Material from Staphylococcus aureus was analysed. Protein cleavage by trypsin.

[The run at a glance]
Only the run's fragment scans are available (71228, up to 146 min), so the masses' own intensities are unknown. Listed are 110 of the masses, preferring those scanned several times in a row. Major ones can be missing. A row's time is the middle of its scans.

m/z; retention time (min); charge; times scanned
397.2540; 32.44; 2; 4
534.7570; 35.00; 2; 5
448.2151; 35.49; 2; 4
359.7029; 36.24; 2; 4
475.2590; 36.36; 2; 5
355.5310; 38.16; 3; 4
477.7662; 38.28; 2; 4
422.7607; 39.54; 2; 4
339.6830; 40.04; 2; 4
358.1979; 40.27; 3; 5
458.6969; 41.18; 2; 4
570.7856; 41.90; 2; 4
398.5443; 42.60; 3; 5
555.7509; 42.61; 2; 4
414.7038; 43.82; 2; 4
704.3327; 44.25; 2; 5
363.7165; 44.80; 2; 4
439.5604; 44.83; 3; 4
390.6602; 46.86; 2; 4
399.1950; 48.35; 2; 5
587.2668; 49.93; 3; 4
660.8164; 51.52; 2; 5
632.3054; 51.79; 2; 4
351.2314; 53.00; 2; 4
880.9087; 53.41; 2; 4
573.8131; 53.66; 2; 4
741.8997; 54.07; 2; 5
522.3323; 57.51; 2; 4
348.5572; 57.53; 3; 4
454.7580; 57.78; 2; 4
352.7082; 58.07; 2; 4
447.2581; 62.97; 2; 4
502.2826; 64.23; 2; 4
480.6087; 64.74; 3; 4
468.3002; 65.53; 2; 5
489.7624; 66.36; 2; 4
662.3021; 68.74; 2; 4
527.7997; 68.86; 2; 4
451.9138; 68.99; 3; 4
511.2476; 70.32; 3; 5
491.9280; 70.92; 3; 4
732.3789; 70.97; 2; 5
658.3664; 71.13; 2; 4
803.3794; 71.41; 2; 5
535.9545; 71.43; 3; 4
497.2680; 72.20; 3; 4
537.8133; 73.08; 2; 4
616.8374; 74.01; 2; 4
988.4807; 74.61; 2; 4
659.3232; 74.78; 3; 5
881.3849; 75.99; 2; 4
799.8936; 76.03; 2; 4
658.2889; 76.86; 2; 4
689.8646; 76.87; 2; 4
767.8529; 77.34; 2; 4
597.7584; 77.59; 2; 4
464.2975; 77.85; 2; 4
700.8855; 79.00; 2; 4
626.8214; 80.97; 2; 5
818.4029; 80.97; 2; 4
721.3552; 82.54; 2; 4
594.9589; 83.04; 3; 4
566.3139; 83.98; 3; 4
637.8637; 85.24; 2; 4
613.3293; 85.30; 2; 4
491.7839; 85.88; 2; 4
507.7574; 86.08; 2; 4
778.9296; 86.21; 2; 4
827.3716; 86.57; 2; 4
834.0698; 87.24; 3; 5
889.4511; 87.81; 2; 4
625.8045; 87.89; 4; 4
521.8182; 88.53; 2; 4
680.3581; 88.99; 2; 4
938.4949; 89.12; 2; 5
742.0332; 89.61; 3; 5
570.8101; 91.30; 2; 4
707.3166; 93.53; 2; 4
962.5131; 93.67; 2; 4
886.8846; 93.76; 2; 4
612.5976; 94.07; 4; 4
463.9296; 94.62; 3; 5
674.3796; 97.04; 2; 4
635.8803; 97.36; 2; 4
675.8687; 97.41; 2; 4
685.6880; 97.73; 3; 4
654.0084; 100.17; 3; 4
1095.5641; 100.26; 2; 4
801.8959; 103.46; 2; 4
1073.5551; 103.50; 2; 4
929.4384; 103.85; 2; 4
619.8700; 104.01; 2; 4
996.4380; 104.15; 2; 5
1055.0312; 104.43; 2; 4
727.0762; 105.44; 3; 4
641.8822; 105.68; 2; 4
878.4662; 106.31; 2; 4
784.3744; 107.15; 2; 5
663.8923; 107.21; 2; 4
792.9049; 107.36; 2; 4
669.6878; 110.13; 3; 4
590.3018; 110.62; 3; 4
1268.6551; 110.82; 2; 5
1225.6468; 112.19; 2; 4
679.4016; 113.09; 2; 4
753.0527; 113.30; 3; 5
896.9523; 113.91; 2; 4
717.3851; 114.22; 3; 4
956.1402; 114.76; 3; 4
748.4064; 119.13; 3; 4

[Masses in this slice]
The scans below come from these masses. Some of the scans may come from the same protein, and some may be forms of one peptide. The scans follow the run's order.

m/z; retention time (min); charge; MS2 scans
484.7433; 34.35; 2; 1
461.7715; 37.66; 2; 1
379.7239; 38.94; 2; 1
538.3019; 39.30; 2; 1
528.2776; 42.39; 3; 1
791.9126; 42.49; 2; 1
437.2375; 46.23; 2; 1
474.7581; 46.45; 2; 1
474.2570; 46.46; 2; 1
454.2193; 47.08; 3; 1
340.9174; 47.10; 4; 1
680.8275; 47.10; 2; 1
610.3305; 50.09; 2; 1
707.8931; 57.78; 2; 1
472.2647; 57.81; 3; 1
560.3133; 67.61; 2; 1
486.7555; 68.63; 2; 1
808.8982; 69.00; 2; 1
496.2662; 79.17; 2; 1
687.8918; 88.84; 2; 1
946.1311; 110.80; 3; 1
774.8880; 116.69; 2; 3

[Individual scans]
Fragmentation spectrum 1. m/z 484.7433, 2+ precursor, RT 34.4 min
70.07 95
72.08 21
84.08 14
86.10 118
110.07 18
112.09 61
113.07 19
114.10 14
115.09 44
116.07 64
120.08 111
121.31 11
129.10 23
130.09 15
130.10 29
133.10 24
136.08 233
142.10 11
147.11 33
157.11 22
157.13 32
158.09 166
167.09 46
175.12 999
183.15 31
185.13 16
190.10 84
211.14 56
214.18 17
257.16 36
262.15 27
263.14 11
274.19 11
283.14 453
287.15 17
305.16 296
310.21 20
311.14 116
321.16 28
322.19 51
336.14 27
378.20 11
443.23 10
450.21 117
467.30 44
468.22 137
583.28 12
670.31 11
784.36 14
Fragment assignments:
y1: 175.12
y2: 262.15
y5: 583.28
y6: 670.31
y7: 784.36
b2: 185.13
b5: 443.23
y1-H2O: 157.11
y1-NH3: 158.09
y5-H2O++: 283.14
a2: 157.13
imm L/I: 86.10
imm R-NH3: 112.09
imm Y: 136.08
Interpretation: IANSGYTSR
Certainty: near certain, 99%

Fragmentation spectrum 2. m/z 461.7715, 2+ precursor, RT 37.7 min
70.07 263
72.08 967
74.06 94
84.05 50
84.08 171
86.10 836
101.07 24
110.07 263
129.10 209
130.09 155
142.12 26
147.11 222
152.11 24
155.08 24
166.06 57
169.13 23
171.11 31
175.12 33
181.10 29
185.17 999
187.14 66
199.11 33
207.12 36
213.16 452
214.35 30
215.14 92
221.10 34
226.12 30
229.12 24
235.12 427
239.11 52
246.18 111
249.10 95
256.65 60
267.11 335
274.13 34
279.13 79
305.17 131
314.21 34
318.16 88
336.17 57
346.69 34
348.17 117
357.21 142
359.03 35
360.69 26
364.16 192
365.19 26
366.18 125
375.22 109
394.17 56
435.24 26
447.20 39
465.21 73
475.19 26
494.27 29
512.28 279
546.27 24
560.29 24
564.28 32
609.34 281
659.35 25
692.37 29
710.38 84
Fragment assignments:
y1: 147.11
y2: 246.18
y3: 375.22
y4: 512.28
y4++: 256.65
y5: 609.34
y5++: 305.17
y6: 710.38
b2: 213.16
b3: 314.21
y1-H2O: 129.10
y1-NH3: 130.09
y3-H2O: 357.21
y4-H2O: 494.27
y6-H2O: 692.37
y6-H2O++: 346.69
b6-H2O: 659.35
a2: 185.17
internal TP-CO: 171.11
internal TP-H2O: 181.10
internal LT-CO: 187.14
internal TP: 199.11
internal PH-CO: 207.12
internal LT: 215.14
internal EV: 229.12
internal PH: 235.12
internal HE-CO: 239.11
internal HE-H2O: 249.10
internal HE: 267.11
internal TPH-H2O: 318.16
internal TPH: 336.17
internal HEV-H2O: 348.17
internal PHE: 364.16
internal HEV: 366.18
internal TPHE: 465.21
imm P: 70.07
imm V: 72.08
imm T: 74.06
imm E-H2O: 84.05
imm K-NH3: 84.08
imm L/I: 86.10
imm H: 110.07
Interpretation: VLTPHEVK
Certainty: near certain, 99%

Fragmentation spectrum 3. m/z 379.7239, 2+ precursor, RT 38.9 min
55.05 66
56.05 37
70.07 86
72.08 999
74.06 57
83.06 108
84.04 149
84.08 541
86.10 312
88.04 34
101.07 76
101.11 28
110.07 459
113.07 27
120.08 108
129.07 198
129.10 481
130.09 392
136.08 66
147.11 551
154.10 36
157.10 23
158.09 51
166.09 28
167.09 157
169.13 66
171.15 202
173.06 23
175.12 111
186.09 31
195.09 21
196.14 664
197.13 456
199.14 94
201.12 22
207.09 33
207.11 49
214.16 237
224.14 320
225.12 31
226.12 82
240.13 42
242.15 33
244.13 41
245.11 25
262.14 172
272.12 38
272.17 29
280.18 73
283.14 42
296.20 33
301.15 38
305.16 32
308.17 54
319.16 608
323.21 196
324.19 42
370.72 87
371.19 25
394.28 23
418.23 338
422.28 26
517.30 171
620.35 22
Fragment assignments:
y1: 147.11
y2: 262.14
y3: 319.16
y4: 418.23
y5: 517.30
b2: 242.15
y1-H2O: 129.10
y1-NH3: 130.09
y2-H2O: 244.13
y2-NH3: 245.11
y3-H2O: 301.15
b2-H2O: 224.14
b2-NH3: 225.12
b3-H2O: 323.21
b3-NH3: 324.19
b4-H2O: 422.28
a1: 101.07
a2: 214.16
precursor-H2O++: 370.72
internal VG: 157.10
internal VV-CO: 171.15
internal GD: 173.06
internal VV: 199.14
internal VGD: 272.12
internal VVGD: 371.19
imm V: 72.08
imm Q-NH3: 84.04
imm K-NH3: 84.08
imm L/I: 86.10
imm D: 88.04
imm K: 101.11
Interpretation: QIVVGDK
Certainty: near certain, 99%

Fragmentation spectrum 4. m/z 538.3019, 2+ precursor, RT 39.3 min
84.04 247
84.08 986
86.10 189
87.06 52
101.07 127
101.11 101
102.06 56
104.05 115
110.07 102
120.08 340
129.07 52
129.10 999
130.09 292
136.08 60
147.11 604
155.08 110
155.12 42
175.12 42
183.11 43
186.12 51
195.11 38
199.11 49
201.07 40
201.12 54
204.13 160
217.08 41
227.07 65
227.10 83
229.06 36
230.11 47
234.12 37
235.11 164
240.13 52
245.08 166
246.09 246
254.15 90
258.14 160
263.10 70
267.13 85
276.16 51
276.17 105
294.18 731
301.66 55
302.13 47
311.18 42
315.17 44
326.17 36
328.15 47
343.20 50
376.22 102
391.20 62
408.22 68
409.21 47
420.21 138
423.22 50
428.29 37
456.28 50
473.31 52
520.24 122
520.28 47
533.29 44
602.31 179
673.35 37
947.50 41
Fragment assignments:
y1: 147.11
y2: 204.13
y4: 420.21
y5: 533.29
y9: 947.50
y1-H2O: 129.10
y1-NH3: 130.09
y2-H2O: 186.12
y3-H2O: 315.17
y5-H2O++: 258.14
b2-NH3: 183.11
a1: 101.11
internal AET: 302.13
imm E-H2O: 84.04
imm K-NH3: 84.08
imm L/I: 86.10
imm E: 102.06
Interpretation: KAETLISEGK
Certainty: near certain, 98%
Likely also present: KVDLQQNDAPETQK (3+), giving b3 343.20, y3 376.22, b4 456.28, y5 602.31, y6 673.35

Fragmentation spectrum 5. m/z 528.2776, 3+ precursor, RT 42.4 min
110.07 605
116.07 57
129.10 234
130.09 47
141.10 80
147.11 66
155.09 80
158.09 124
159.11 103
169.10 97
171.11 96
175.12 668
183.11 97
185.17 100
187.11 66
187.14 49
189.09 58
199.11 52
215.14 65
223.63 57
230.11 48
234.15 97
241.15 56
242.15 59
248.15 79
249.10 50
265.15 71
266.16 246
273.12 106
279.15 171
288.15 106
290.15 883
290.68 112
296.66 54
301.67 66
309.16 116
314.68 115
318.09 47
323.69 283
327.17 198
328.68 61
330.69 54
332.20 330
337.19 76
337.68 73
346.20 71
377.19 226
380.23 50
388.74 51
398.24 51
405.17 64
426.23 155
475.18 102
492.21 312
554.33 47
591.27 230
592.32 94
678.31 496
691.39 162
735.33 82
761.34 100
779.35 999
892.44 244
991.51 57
Fragment assignments:
y1: 175.12
y2: 290.15
y3: 405.17
y4: 492.21
y5: 591.27
y6: 678.31
y7: 779.35
y8: 892.44
y9: 991.51
b2: 266.16
b5: 592.32
b5++: 296.66
b6: 691.39
b6++: 346.20
y1-NH3: 158.09
y2-NH3: 273.12
y4-NH3: 475.18
y7-H2O: 761.34
b2-H2O: 248.15
b4-H2O++: 223.63
b5-NH3++: 288.15
b6-H2O++: 337.19
b6-NH3++: 337.68
internal SV-CO: 159.11
internal SV-H2O: 169.10
internal PT-CO: 171.11
internal SV: 187.11
internal IT-CO: 187.14
internal TS: 189.09
internal PT: 199.11
internal IT: 215.14
internal TQ: 230.11
internal PTQ-H2O: 309.16
internal SDD: 318.09
internal PTQ: 327.17
internal PTQV: 426.23
imm H: 110.07
Interpretation: HKPTQVITSVSDDR
Certainty: near certain, 99%

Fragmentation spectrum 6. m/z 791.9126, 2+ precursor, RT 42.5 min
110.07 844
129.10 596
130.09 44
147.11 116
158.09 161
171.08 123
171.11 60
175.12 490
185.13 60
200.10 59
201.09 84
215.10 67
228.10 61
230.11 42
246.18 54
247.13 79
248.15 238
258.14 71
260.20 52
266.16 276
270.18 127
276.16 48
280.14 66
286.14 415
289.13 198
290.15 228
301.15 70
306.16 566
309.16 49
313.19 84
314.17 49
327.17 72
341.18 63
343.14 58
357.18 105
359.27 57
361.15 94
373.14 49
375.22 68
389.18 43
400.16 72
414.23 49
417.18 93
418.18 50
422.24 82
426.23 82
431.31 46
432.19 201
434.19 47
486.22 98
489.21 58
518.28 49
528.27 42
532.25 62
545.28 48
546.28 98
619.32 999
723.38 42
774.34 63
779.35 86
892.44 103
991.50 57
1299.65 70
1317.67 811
Same neutral mass as scan 5, in a different charge state and at about the same time. The peaks in common include that scan's b2, y1, y2, y7, y8 and y9.
Fragment assignments:
y1: 175.12
y2: 290.15
y7: 779.35
y8: 892.44
y9: 991.50
y12: 1317.67
y13++: 723.38
b2: 266.16
y1-NH3: 158.09
y12-H2O: 1299.65
b2-H2O: 248.15
internal PTQ-H2O: 309.16
internal PTQ: 327.17
internal PTQV: 426.23
imm H: 110.07
Interpretation: HKPTQVITSVSDDR
Certainty: near certain, 99%

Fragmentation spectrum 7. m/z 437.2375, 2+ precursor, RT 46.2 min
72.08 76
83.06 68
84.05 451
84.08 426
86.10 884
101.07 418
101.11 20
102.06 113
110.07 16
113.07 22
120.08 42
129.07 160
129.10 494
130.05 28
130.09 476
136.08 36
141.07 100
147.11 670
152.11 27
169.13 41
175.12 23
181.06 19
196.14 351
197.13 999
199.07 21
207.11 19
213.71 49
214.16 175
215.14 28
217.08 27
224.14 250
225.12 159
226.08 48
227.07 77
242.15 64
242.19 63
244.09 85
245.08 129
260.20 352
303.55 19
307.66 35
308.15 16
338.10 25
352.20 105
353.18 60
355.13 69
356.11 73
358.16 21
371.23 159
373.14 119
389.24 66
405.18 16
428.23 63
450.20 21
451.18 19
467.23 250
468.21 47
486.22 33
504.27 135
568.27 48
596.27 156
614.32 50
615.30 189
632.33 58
Fragment assignments:
y1: 147.11
y2: 260.20
y3: 389.24
y4: 504.27
y5: 632.33
b2: 242.15
y1-H2O: 129.10
y1-NH3: 130.09
y2-H2O: 242.19
y3-H2O: 371.23
y5-H2O: 614.32
y5-NH3: 615.30
y5-H2O++: 307.66
y5-NH3++: 308.15
b2-H2O: 224.14
b2-NH3: 225.12
b3-H2O: 352.20
b3-NH3: 353.18
b4-H2O: 467.23
b4-NH3: 468.21
b5-H2O: 596.27
a1: 101.07
a2: 214.16
precursor-H2O++: 428.23
internal DE-CO: 217.08
internal DE-H2O: 227.07
internal QD: 244.09
internal DE: 245.08
internal QDE-H2O: 355.13
internal DEL: 358.16
internal QDE: 373.14
internal LQDE: 486.22
imm E-H2O: 84.05
imm K-NH3: 84.08
imm L/I: 86.10
imm K: 101.11
imm E: 102.06
Interpretation: QLQDELK
Certainty: near certain, 99%

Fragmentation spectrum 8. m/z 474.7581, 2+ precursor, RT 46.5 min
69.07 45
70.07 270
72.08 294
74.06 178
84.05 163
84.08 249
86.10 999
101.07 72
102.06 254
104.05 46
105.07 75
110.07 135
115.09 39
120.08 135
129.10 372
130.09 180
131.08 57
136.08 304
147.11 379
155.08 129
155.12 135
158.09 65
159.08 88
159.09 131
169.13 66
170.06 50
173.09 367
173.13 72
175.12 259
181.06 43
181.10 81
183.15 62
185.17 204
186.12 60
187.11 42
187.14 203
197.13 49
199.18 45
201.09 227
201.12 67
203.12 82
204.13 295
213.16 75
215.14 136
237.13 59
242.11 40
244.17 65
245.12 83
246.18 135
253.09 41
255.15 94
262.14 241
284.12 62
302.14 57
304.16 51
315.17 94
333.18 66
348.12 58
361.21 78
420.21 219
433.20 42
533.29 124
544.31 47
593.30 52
Fragment assignments:
y1: 147.11
y2: 204.13
y3: 333.18
y4: 420.21
y5: 533.29
b2: 201.09
b3: 302.14
y1-H2O: 129.10
y1-NH3: 130.09
y2-H2O: 186.12
y2-NH3: 187.11
y3-H2O: 315.17
b3-H2O: 284.12
a2: 173.09
imm T: 74.06
imm E-H2O: 84.05
imm K-NH3: 84.08
imm L/I: 86.10
imm E: 102.06
Interpretation: AETLISEGK isolated at M+1
Certainty: near certain, 99%

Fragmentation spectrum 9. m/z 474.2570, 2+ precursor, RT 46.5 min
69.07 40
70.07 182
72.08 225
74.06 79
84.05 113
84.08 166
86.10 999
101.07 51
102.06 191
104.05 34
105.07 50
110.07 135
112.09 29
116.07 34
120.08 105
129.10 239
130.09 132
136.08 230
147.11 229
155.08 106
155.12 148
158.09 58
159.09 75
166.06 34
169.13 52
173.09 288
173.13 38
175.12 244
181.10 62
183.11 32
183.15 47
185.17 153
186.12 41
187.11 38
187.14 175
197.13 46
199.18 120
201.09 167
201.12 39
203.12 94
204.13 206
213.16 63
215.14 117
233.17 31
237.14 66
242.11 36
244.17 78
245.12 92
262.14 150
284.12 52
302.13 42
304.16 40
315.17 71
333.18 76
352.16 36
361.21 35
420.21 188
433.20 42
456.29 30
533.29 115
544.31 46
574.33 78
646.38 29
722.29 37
Relative to scan 4, the neutral mass is about 128.09 Da lighter. The peaks in common include scan 4's y1, y2, y4 and y5.
Fragment assignments:
y1: 147.11
y2: 204.13
y3: 333.18
y4: 420.21
y5: 533.29
y6: 646.38
b2: 201.09
b3: 302.13
y1-H2O: 129.10
y1-NH3: 130.09
y2-H2O: 186.12
y2-NH3: 187.11
y3-H2O: 315.17
b3-H2O: 284.12
a2: 173.09
imm T: 74.06
imm E-H2O: 84.05
imm K-NH3: 84.08
imm L/I: 86.10
imm E: 102.06
Interpretation: AETLISEGK
Certainty: near certain, 99%

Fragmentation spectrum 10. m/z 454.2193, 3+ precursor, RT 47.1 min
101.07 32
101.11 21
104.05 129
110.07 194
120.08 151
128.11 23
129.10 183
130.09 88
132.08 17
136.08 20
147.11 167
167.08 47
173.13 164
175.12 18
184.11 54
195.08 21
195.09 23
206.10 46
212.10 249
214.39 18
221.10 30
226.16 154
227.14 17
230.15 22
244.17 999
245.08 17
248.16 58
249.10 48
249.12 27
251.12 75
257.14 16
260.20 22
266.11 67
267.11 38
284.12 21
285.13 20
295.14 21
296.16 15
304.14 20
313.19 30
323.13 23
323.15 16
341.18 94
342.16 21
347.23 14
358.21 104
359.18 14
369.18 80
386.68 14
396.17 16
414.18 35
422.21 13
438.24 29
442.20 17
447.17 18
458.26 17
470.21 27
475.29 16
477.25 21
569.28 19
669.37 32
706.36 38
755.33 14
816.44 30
Fragment assignments:
y1: 147.11
y2: 248.16
y3: 347.23
y4: 475.29
y6: 669.37
y7: 816.44
y8++: 477.25
y1-H2O: 129.10
y1-NH3: 130.09
y2-H2O: 230.15
y4-NH3: 458.26
a2: 251.12
internal GHQ: 323.15
internal HFG: 342.16
internal FEH-H2O: 396.17
internal FEH: 414.18
internal GHQV: 422.21
internal FGHQ: 470.21
imm Q: 101.07
imm K: 101.11
imm M: 104.05
imm H: 110.07
imm F: 120.08
Interpretation: MFEHFGHQVTK
Certainty: near certain, 99%

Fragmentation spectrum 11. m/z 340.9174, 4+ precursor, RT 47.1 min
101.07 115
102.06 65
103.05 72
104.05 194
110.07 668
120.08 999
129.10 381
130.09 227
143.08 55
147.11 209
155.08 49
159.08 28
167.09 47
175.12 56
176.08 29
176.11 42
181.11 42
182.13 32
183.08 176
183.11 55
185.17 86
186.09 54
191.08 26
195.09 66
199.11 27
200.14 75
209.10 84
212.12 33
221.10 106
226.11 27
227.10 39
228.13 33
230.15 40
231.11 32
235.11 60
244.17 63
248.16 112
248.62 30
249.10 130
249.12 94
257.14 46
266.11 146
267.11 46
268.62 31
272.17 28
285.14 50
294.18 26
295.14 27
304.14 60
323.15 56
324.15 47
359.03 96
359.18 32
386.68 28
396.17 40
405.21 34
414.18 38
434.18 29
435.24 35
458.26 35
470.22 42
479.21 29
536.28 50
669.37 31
Same neutral mass as scan 10, at another charge and at about the same time. Recurring here: that scan's y1, y2 and y6.
Fragment assignments:
y1: 147.11
y2: 248.16
y6: 669.37
y1-H2O: 129.10
y1-NH3: 130.09
y2-H2O: 230.15
y4-NH3: 458.26
internal GH-CO: 167.09
internal GH: 195.09
internal QV-CO: 200.14
internal QV: 228.13
internal EH-H2O: 249.10
internal HF-CO: 257.14
internal EH: 267.11
internal HF: 285.14
internal GHQ: 323.15
internal FEH-H2O: 396.17
internal FEH: 414.18
internal FGHQ: 470.22
internal HFGH: 479.21
imm Q: 101.07
imm E: 102.06
imm M: 104.05
imm H: 110.07
imm F: 120.08
Interpretation: MFEHFGHQVTK
Certainty: very likely, 90%

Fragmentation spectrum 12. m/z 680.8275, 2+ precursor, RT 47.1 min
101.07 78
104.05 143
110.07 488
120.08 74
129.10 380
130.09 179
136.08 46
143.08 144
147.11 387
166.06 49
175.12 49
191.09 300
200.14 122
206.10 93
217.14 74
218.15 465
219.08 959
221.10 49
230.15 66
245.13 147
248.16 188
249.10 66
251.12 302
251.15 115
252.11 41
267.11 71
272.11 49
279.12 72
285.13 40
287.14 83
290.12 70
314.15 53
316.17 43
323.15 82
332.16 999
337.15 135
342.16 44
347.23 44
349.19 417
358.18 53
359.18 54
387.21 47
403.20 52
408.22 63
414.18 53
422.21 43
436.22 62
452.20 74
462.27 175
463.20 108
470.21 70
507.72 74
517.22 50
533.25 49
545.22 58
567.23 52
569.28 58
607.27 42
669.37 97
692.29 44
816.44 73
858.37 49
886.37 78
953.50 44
Same neutral mass as scan 11, in a different charge state and at about the same time. Shared peaks include scan 11's y1, y2 and y6.
Fragment assignments:
y1: 147.11
y2: 248.16
y3: 347.23
y6: 669.37
y7: 816.44
y8: 953.50
b2: 279.12
b4: 545.22
b5: 692.29
b7: 886.37
b8++: 507.72
y1-H2O: 129.10
y1-NH3: 130.09
y2-H2O: 230.15
a2: 251.12
a4: 517.22
a7: 858.37
internal GHQ: 323.15
internal HFG: 342.16
internal FEH: 414.18
internal GHQV: 422.21
internal FGHQ: 470.21
imm Q: 101.07
imm M: 104.05
imm H: 110.07
imm F: 120.08
Interpretation: MFEHFGHQVTK
Certainty: near certain, 99%

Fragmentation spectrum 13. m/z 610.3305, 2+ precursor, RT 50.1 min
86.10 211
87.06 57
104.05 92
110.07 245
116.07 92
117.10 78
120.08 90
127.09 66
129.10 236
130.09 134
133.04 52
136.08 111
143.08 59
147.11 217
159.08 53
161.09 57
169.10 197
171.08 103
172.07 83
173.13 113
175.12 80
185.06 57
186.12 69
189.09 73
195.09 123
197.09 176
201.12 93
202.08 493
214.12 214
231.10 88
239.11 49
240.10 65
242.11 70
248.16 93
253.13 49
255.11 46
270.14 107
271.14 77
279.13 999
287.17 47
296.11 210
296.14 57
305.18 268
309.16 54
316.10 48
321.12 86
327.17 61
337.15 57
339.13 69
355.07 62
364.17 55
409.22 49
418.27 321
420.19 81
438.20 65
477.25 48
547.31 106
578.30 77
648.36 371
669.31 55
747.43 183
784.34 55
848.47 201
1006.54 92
Fragment assignments:
y1: 147.11
y2: 248.16
y3: 305.18
y4: 418.27
y5: 547.31
y6: 648.36
y7: 747.43
y8: 848.47
y10: 1006.54
b2: 214.12
b3: 271.14
y1-H2O: 129.10
y1-NH3: 130.09
y3-H2O: 287.17
b2-NH3: 197.09
b3-H2O: 253.13
a2: 186.12
imm L/I: 86.10
imm N: 87.06
Interpretation: VNGTTVTELGTK
Certainty: near certain, 99%

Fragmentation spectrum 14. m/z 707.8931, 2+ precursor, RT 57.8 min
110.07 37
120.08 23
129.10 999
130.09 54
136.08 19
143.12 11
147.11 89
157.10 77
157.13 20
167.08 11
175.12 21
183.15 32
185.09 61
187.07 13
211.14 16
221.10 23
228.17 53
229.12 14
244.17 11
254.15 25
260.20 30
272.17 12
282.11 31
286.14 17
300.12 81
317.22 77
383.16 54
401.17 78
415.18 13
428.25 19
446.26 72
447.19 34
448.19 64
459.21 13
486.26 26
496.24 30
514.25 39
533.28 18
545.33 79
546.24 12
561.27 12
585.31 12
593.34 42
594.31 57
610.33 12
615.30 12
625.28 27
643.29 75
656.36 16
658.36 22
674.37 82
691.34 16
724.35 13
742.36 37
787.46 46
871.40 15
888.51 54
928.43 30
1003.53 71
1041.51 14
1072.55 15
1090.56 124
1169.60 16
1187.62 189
Fragment assignments:
y1: 147.11
y2: 260.20
y3: 317.22
y4: 446.26
y5: 545.33
y6: 674.37
y7: 787.46
y8: 888.51
y9: 1003.53
y10: 1090.56
y11: 1187.62
y11++: 594.31
y12++: 658.36
b2: 228.17
y1-H2O: 129.10
y1-NH3: 130.09
y4-H2O: 428.25
y6-H2O: 656.36
y10-H2O: 1072.55
y11-H2O: 1169.60
y11-H2O++: 585.31
b2-NH3: 211.14
internal PSD-H2O: 282.11
internal VEG: 286.14
internal PSD: 300.12
internal PSDT: 401.17
internal EVEG: 415.18
internal DTIE: 459.21
internal PSDTI: 514.25
internal PSDTIE: 643.29
Interpretation: VKPSDTIEVEGIK
Certainty: near certain, 99%

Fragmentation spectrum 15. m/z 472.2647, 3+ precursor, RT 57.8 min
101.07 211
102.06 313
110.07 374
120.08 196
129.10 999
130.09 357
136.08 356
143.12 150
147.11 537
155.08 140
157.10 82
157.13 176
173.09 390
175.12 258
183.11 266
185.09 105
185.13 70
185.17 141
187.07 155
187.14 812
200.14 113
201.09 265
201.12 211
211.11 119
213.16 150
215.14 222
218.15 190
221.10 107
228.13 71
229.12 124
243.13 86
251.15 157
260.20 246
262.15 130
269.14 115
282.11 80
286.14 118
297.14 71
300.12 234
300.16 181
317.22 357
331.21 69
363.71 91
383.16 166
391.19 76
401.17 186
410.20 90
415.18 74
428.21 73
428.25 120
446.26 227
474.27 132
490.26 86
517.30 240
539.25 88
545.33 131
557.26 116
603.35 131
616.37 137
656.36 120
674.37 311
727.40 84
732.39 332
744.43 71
Same neutral mass as scan 14, at another charge and at about the same time. Recurring here: that scan's y1, y2, y3, y4, y5 and y6.
Fragment assignments:
y1: 147.11
y2: 260.20
y3: 317.22
y4: 446.26
y5: 545.33
y6: 674.37
y1-H2O: 129.10
y1-NH3: 130.09
y4-H2O: 428.25
y6-H2O: 656.36
imm E: 102.06
Interpretation: VKPSDTIEVEGIK
Certainty: near certain, 99%

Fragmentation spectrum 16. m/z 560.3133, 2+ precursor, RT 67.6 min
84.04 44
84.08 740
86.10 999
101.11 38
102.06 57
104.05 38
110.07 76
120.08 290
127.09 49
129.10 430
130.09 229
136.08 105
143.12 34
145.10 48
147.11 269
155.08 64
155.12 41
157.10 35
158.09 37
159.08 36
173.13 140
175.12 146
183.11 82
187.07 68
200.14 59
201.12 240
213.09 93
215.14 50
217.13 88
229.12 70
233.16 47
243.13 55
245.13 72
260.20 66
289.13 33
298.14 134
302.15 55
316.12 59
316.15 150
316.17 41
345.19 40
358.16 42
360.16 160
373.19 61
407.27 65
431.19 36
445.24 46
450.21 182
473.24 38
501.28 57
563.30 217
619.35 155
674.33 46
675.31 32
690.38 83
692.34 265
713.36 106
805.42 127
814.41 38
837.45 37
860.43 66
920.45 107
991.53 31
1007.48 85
Fragment assignments:
y1: 147.11
y2: 260.20
y3: 407.27
y5: 619.35
y6: 690.38
y7: 837.45
y9: 991.53
b5: 501.28
b7: 713.36
b8: 860.43
y1-H2O: 129.10
y1-NH3: 130.09
a1: 101.11
internal GPF: 302.15
internal PFA: 316.17
internal PDF: 360.16
internal GPFA: 373.19
internal FAPD: 431.19
internal PDFI: 473.24
internal PFAPDF: 675.31
imm K-NH3: 84.08
imm L/I: 86.10
imm F: 120.08
Interpretation: KGPFAPDFIK
Certainty: near certain, 99%

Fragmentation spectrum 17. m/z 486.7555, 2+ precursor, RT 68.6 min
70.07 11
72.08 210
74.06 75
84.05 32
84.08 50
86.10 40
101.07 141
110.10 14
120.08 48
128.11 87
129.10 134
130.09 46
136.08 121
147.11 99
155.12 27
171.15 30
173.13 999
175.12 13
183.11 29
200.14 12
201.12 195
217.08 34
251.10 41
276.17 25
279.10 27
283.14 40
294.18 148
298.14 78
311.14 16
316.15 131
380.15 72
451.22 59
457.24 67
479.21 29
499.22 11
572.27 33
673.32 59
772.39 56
Fragment assignments:
y1: 147.11
y2: 294.18
y3: 457.24
y4: 572.27
y5: 673.32
y6: 772.39
b2: 201.12
y1-H2O: 129.10
y1-NH3: 130.09
y2-H2O: 276.17
b2-H2O: 183.11
a1: 74.06
a2: 173.13
internal TD: 217.08
internal DY-CO: 251.10
internal DY: 279.10
internal YF-CO: 283.14
internal VTD-H2O: 298.14
internal YF: 311.14
internal VTD: 316.15
internal TDY: 380.15
internal VTDY: 479.21
imm V: 72.08
imm K-NH3: 84.08
imm F: 120.08
imm Y: 136.08
Interpretation: TVVTDYFK
Certainty: near certain, 99%

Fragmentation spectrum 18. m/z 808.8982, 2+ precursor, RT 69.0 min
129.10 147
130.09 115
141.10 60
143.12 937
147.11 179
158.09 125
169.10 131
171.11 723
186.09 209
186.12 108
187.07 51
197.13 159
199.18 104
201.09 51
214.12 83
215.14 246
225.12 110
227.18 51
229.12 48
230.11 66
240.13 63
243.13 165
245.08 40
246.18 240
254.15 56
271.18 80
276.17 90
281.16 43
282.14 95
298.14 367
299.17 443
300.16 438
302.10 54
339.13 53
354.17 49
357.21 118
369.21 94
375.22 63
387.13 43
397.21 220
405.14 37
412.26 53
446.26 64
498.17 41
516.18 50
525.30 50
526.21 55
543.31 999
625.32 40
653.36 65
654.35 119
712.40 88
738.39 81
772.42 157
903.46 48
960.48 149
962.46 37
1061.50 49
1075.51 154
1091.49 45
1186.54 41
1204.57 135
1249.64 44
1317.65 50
Fragment assignments:
y1: 147.11
y2: 246.18
y3: 375.22
y4: 446.26
y5: 543.31
y7: 772.42
y8: 903.46
y9: 960.48
y10: 1075.51
b2: 171.11
b3: 300.16
y1-H2O: 129.10
y1-NH3: 130.09
y3-H2O: 357.21
y5-H2O: 525.30
y6-H2O: 653.36
y6-NH3: 654.35
y11-H2O: 1186.54
b3-H2O: 282.14
a2: 143.12
internal PA-CO: 141.10
internal PA: 169.10
internal AE: 201.09
internal IE-CO: 215.14
internal IE-H2O: 225.12
internal EV: 229.12
internal TQ: 230.11
internal IE: 243.13
internal ED: 245.08
internal PAE: 298.14
internal EDG: 302.10
internal PAEV: 397.21
internal DGMT: 405.14
Interpretation: GIELEDGMTQPAEVK
Certainty: near certain, 99%

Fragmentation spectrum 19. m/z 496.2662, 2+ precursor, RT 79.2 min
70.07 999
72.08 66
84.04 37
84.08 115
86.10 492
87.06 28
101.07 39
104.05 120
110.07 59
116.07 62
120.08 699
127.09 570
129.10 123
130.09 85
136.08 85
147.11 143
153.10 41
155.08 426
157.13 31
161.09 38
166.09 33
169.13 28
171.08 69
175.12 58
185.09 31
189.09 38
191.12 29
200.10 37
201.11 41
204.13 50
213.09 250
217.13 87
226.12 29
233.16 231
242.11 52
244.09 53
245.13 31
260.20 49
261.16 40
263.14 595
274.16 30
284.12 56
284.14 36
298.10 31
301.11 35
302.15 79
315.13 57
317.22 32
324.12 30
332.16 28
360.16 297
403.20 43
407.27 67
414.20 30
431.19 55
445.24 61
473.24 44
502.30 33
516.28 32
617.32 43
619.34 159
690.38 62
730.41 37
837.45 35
Compared with scan 16, the neutral mass is about 128.09 Da lighter. Shared peaks include scan 16's y1, y2, y3, y5, y6 and y7.
Fragment assignments:
y1: 147.11
y2: 260.20
y3: 407.27
y5: 619.34
y6: 690.38
y7: 837.45
b2: 155.08
b3: 302.15
y1-H2O: 129.10
y1-NH3: 130.09
b3-H2O: 284.14
a2: 127.09
a3: 274.16
internal PD-CO: 185.09
internal PD: 213.09
internal PF-CO: 217.13
internal FI-CO: 233.16
internal PF: 245.13
internal FI: 261.16
internal APD: 284.12
internal PDF: 360.16
internal FAPD: 431.19
internal PDFI: 473.24
imm P: 70.07
imm K-NH3: 84.08
imm L/I: 86.10
imm F: 120.08
Interpretation: GPFAPDFIK
Certainty: near certain, 99%

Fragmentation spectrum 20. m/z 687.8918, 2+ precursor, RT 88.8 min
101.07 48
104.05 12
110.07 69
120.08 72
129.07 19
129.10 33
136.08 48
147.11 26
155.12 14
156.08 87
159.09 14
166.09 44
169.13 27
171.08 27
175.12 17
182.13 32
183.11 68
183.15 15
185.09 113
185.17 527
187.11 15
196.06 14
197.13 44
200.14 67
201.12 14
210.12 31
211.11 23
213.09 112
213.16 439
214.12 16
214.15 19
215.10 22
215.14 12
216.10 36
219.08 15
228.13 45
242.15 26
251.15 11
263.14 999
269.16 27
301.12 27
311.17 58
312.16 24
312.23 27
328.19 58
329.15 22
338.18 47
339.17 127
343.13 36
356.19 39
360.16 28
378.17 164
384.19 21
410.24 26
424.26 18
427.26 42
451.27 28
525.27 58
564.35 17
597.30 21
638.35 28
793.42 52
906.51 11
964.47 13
Fragment assignments:
y1: 156.08
y2: 269.16
y3: 384.19
y5: 597.30
y7: 793.42
y8: 906.51
b2: 228.13
b3: 356.19
y2-H2O: 251.15
b2-H2O: 210.12
b2-NH3: 211.11
b3-H2O: 338.18
b3-NH3: 339.17
b4-H2O: 451.27
b5-H2O: 564.35
a1: 101.07
a2: 200.14
imm H: 110.07
Interpretation: QVQIIPVNVDLH
Certainty: near certain, 99%

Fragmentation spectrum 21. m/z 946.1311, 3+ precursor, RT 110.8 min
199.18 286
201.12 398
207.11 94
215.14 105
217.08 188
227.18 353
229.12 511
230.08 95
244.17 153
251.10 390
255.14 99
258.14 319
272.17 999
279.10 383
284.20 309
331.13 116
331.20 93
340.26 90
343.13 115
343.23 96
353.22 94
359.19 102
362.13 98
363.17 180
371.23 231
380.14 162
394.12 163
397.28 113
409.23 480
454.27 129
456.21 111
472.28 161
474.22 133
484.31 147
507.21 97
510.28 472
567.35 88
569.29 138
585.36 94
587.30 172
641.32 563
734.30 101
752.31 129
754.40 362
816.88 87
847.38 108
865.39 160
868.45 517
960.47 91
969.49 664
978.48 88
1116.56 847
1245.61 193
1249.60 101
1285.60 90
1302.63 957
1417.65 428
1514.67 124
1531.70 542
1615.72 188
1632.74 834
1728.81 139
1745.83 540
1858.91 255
Fragment assignments:
y2: 272.17
y3: 409.23
y4: 510.28
y5: 641.32
y6: 754.40
y7: 868.45
y8: 969.49
y9: 1116.56
y10: 1245.61
y11: 1302.63
y12: 1417.65
y13: 1531.70
y14: 1632.74
y14++: 816.88
y15: 1745.83
y16: 1858.91
b2: 229.12
b4: 507.21
b7: 752.31
b8: 865.39
b9: 978.48
y2-NH3: 255.14
y11-NH3: 1285.60
y13-NH3: 1514.67
y14-NH3: 1615.72
y15-NH3: 1728.81
b7-H2O: 734.30
b8-H2O: 847.38
b9-H2O: 960.47
a2: 201.12
internal LL-CO: 199.18
internal LT: 215.14
internal DT: 217.08
internal LL: 227.18
internal ND: 230.08
internal DY-CO: 251.10
internal SGL: 258.14
internal DY: 279.10
internal GLL: 284.20
internal TND: 331.13
internal LLL: 340.26
internal TSGL: 359.19
internal YDT-H2O: 362.13
internal FTN: 363.17
internal SGLL: 371.23
internal YDT: 380.14
internal DYD: 394.12
internal GLLL: 397.28
Interpretation: LDYDTSGLLLLTNDGEFTNLMTHPR
Certainty: near certain, 99%

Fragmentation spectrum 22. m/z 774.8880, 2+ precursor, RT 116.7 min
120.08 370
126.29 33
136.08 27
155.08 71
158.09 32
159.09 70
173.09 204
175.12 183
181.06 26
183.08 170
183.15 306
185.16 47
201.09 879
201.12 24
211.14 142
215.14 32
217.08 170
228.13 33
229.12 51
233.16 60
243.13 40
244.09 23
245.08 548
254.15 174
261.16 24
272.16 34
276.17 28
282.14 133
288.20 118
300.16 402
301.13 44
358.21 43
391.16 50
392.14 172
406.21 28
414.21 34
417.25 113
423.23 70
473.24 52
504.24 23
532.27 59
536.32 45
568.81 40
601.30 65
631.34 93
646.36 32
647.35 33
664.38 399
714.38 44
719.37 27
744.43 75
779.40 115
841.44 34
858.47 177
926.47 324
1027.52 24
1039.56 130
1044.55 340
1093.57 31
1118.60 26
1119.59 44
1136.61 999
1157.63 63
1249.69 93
Fragment assignments:
y1: 175.12
y2: 288.20
y3: 417.25
y4: 532.27
y5: 631.34
y6: 744.43
y7: 858.47
y8: 1044.55
y9: 1157.63
b2: 245.08
b3: 392.14
y1-NH3: 158.09
y7-NH3: 841.44
y8-NH3: 1027.52
a2: 217.08
internal IWN: 414.21
imm F: 120.08
imm W: 159.09
Interpretation: DEFIWNLVDEIR
Certainty: near certain, 99%
Likely also present: EAVLPIFDQIFTR (2+), giving b2 201.09, y2 276.17, b3 300.16, y3 423.23, y4 536.32, y5 664.38, y6 779.40, y7 926.47, y8 1039.56, y9 1136.61, y10 1249.69

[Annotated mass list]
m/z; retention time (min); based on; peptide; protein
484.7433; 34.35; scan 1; IANSGYTSR; rluB
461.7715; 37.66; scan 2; VLTPHEVK; rluB
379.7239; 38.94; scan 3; QIVVGDK; thrS
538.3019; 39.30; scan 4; KAETLISEGK; rluB
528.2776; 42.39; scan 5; HKPTQVITSVSDDR; rluB
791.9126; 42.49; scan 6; HKPTQVITSVSDDR; rluB
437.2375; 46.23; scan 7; QLQDELK; thrS
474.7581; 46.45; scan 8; AETLISEGK isolated at M+1; rluB
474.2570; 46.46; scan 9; AETLISEGK; rluB
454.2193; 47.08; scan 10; MFEHFGHQVTK; rluB
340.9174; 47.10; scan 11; MFEHFGHQVTK; rluB
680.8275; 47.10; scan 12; MFEHFGHQVTK; rluB
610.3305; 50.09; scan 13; VNGTTVTELGTK; rluB
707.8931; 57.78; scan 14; VKPSDTIEVEGIK; rluB
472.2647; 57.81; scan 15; VKPSDTIEVEGIK; rluB
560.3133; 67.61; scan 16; KGPFAPDFIK; SAV1867
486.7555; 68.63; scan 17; TVVTDYFK; rluB
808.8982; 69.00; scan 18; GIELEDGMTQPAEVK; rluB
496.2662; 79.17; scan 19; GPFAPDFIK; SAV1867
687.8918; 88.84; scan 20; QVQIIPVNVDLH; thrS
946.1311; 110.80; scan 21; LDYDTSGLLLLTNDGEFTNLMTHPR; rluB
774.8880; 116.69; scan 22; DEFIWNLVDEIR; thrS

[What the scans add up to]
- Scans 1, 2, 4, 5, 6, 8, 9, 10, 11, 12, 13, 14, 15, 17, 18 and 21: 11 peptides of Pseudouridine synthase (rluB, A0A0H3JSF4). These scans cover residues 12-20, 22-31, 34-58, 70-83, 86-93, 105-129, 155-169, 197-207 and 228-235 of its 245 residues.
- Scans 3, 7, 20 and 22: 4 peptides of Threonine--tRNA ligase (thrS, P67584). These scans cover residues 547-558, 564-570, 600-606 and 629-640 of its 645 residues.
- Scans 16 and 19: 2 peptides of Nucleoside triphosphate/diphosphate phosphatase (SAV1867, Q99T12). These scans cover residues 159-168 of its 180 residues.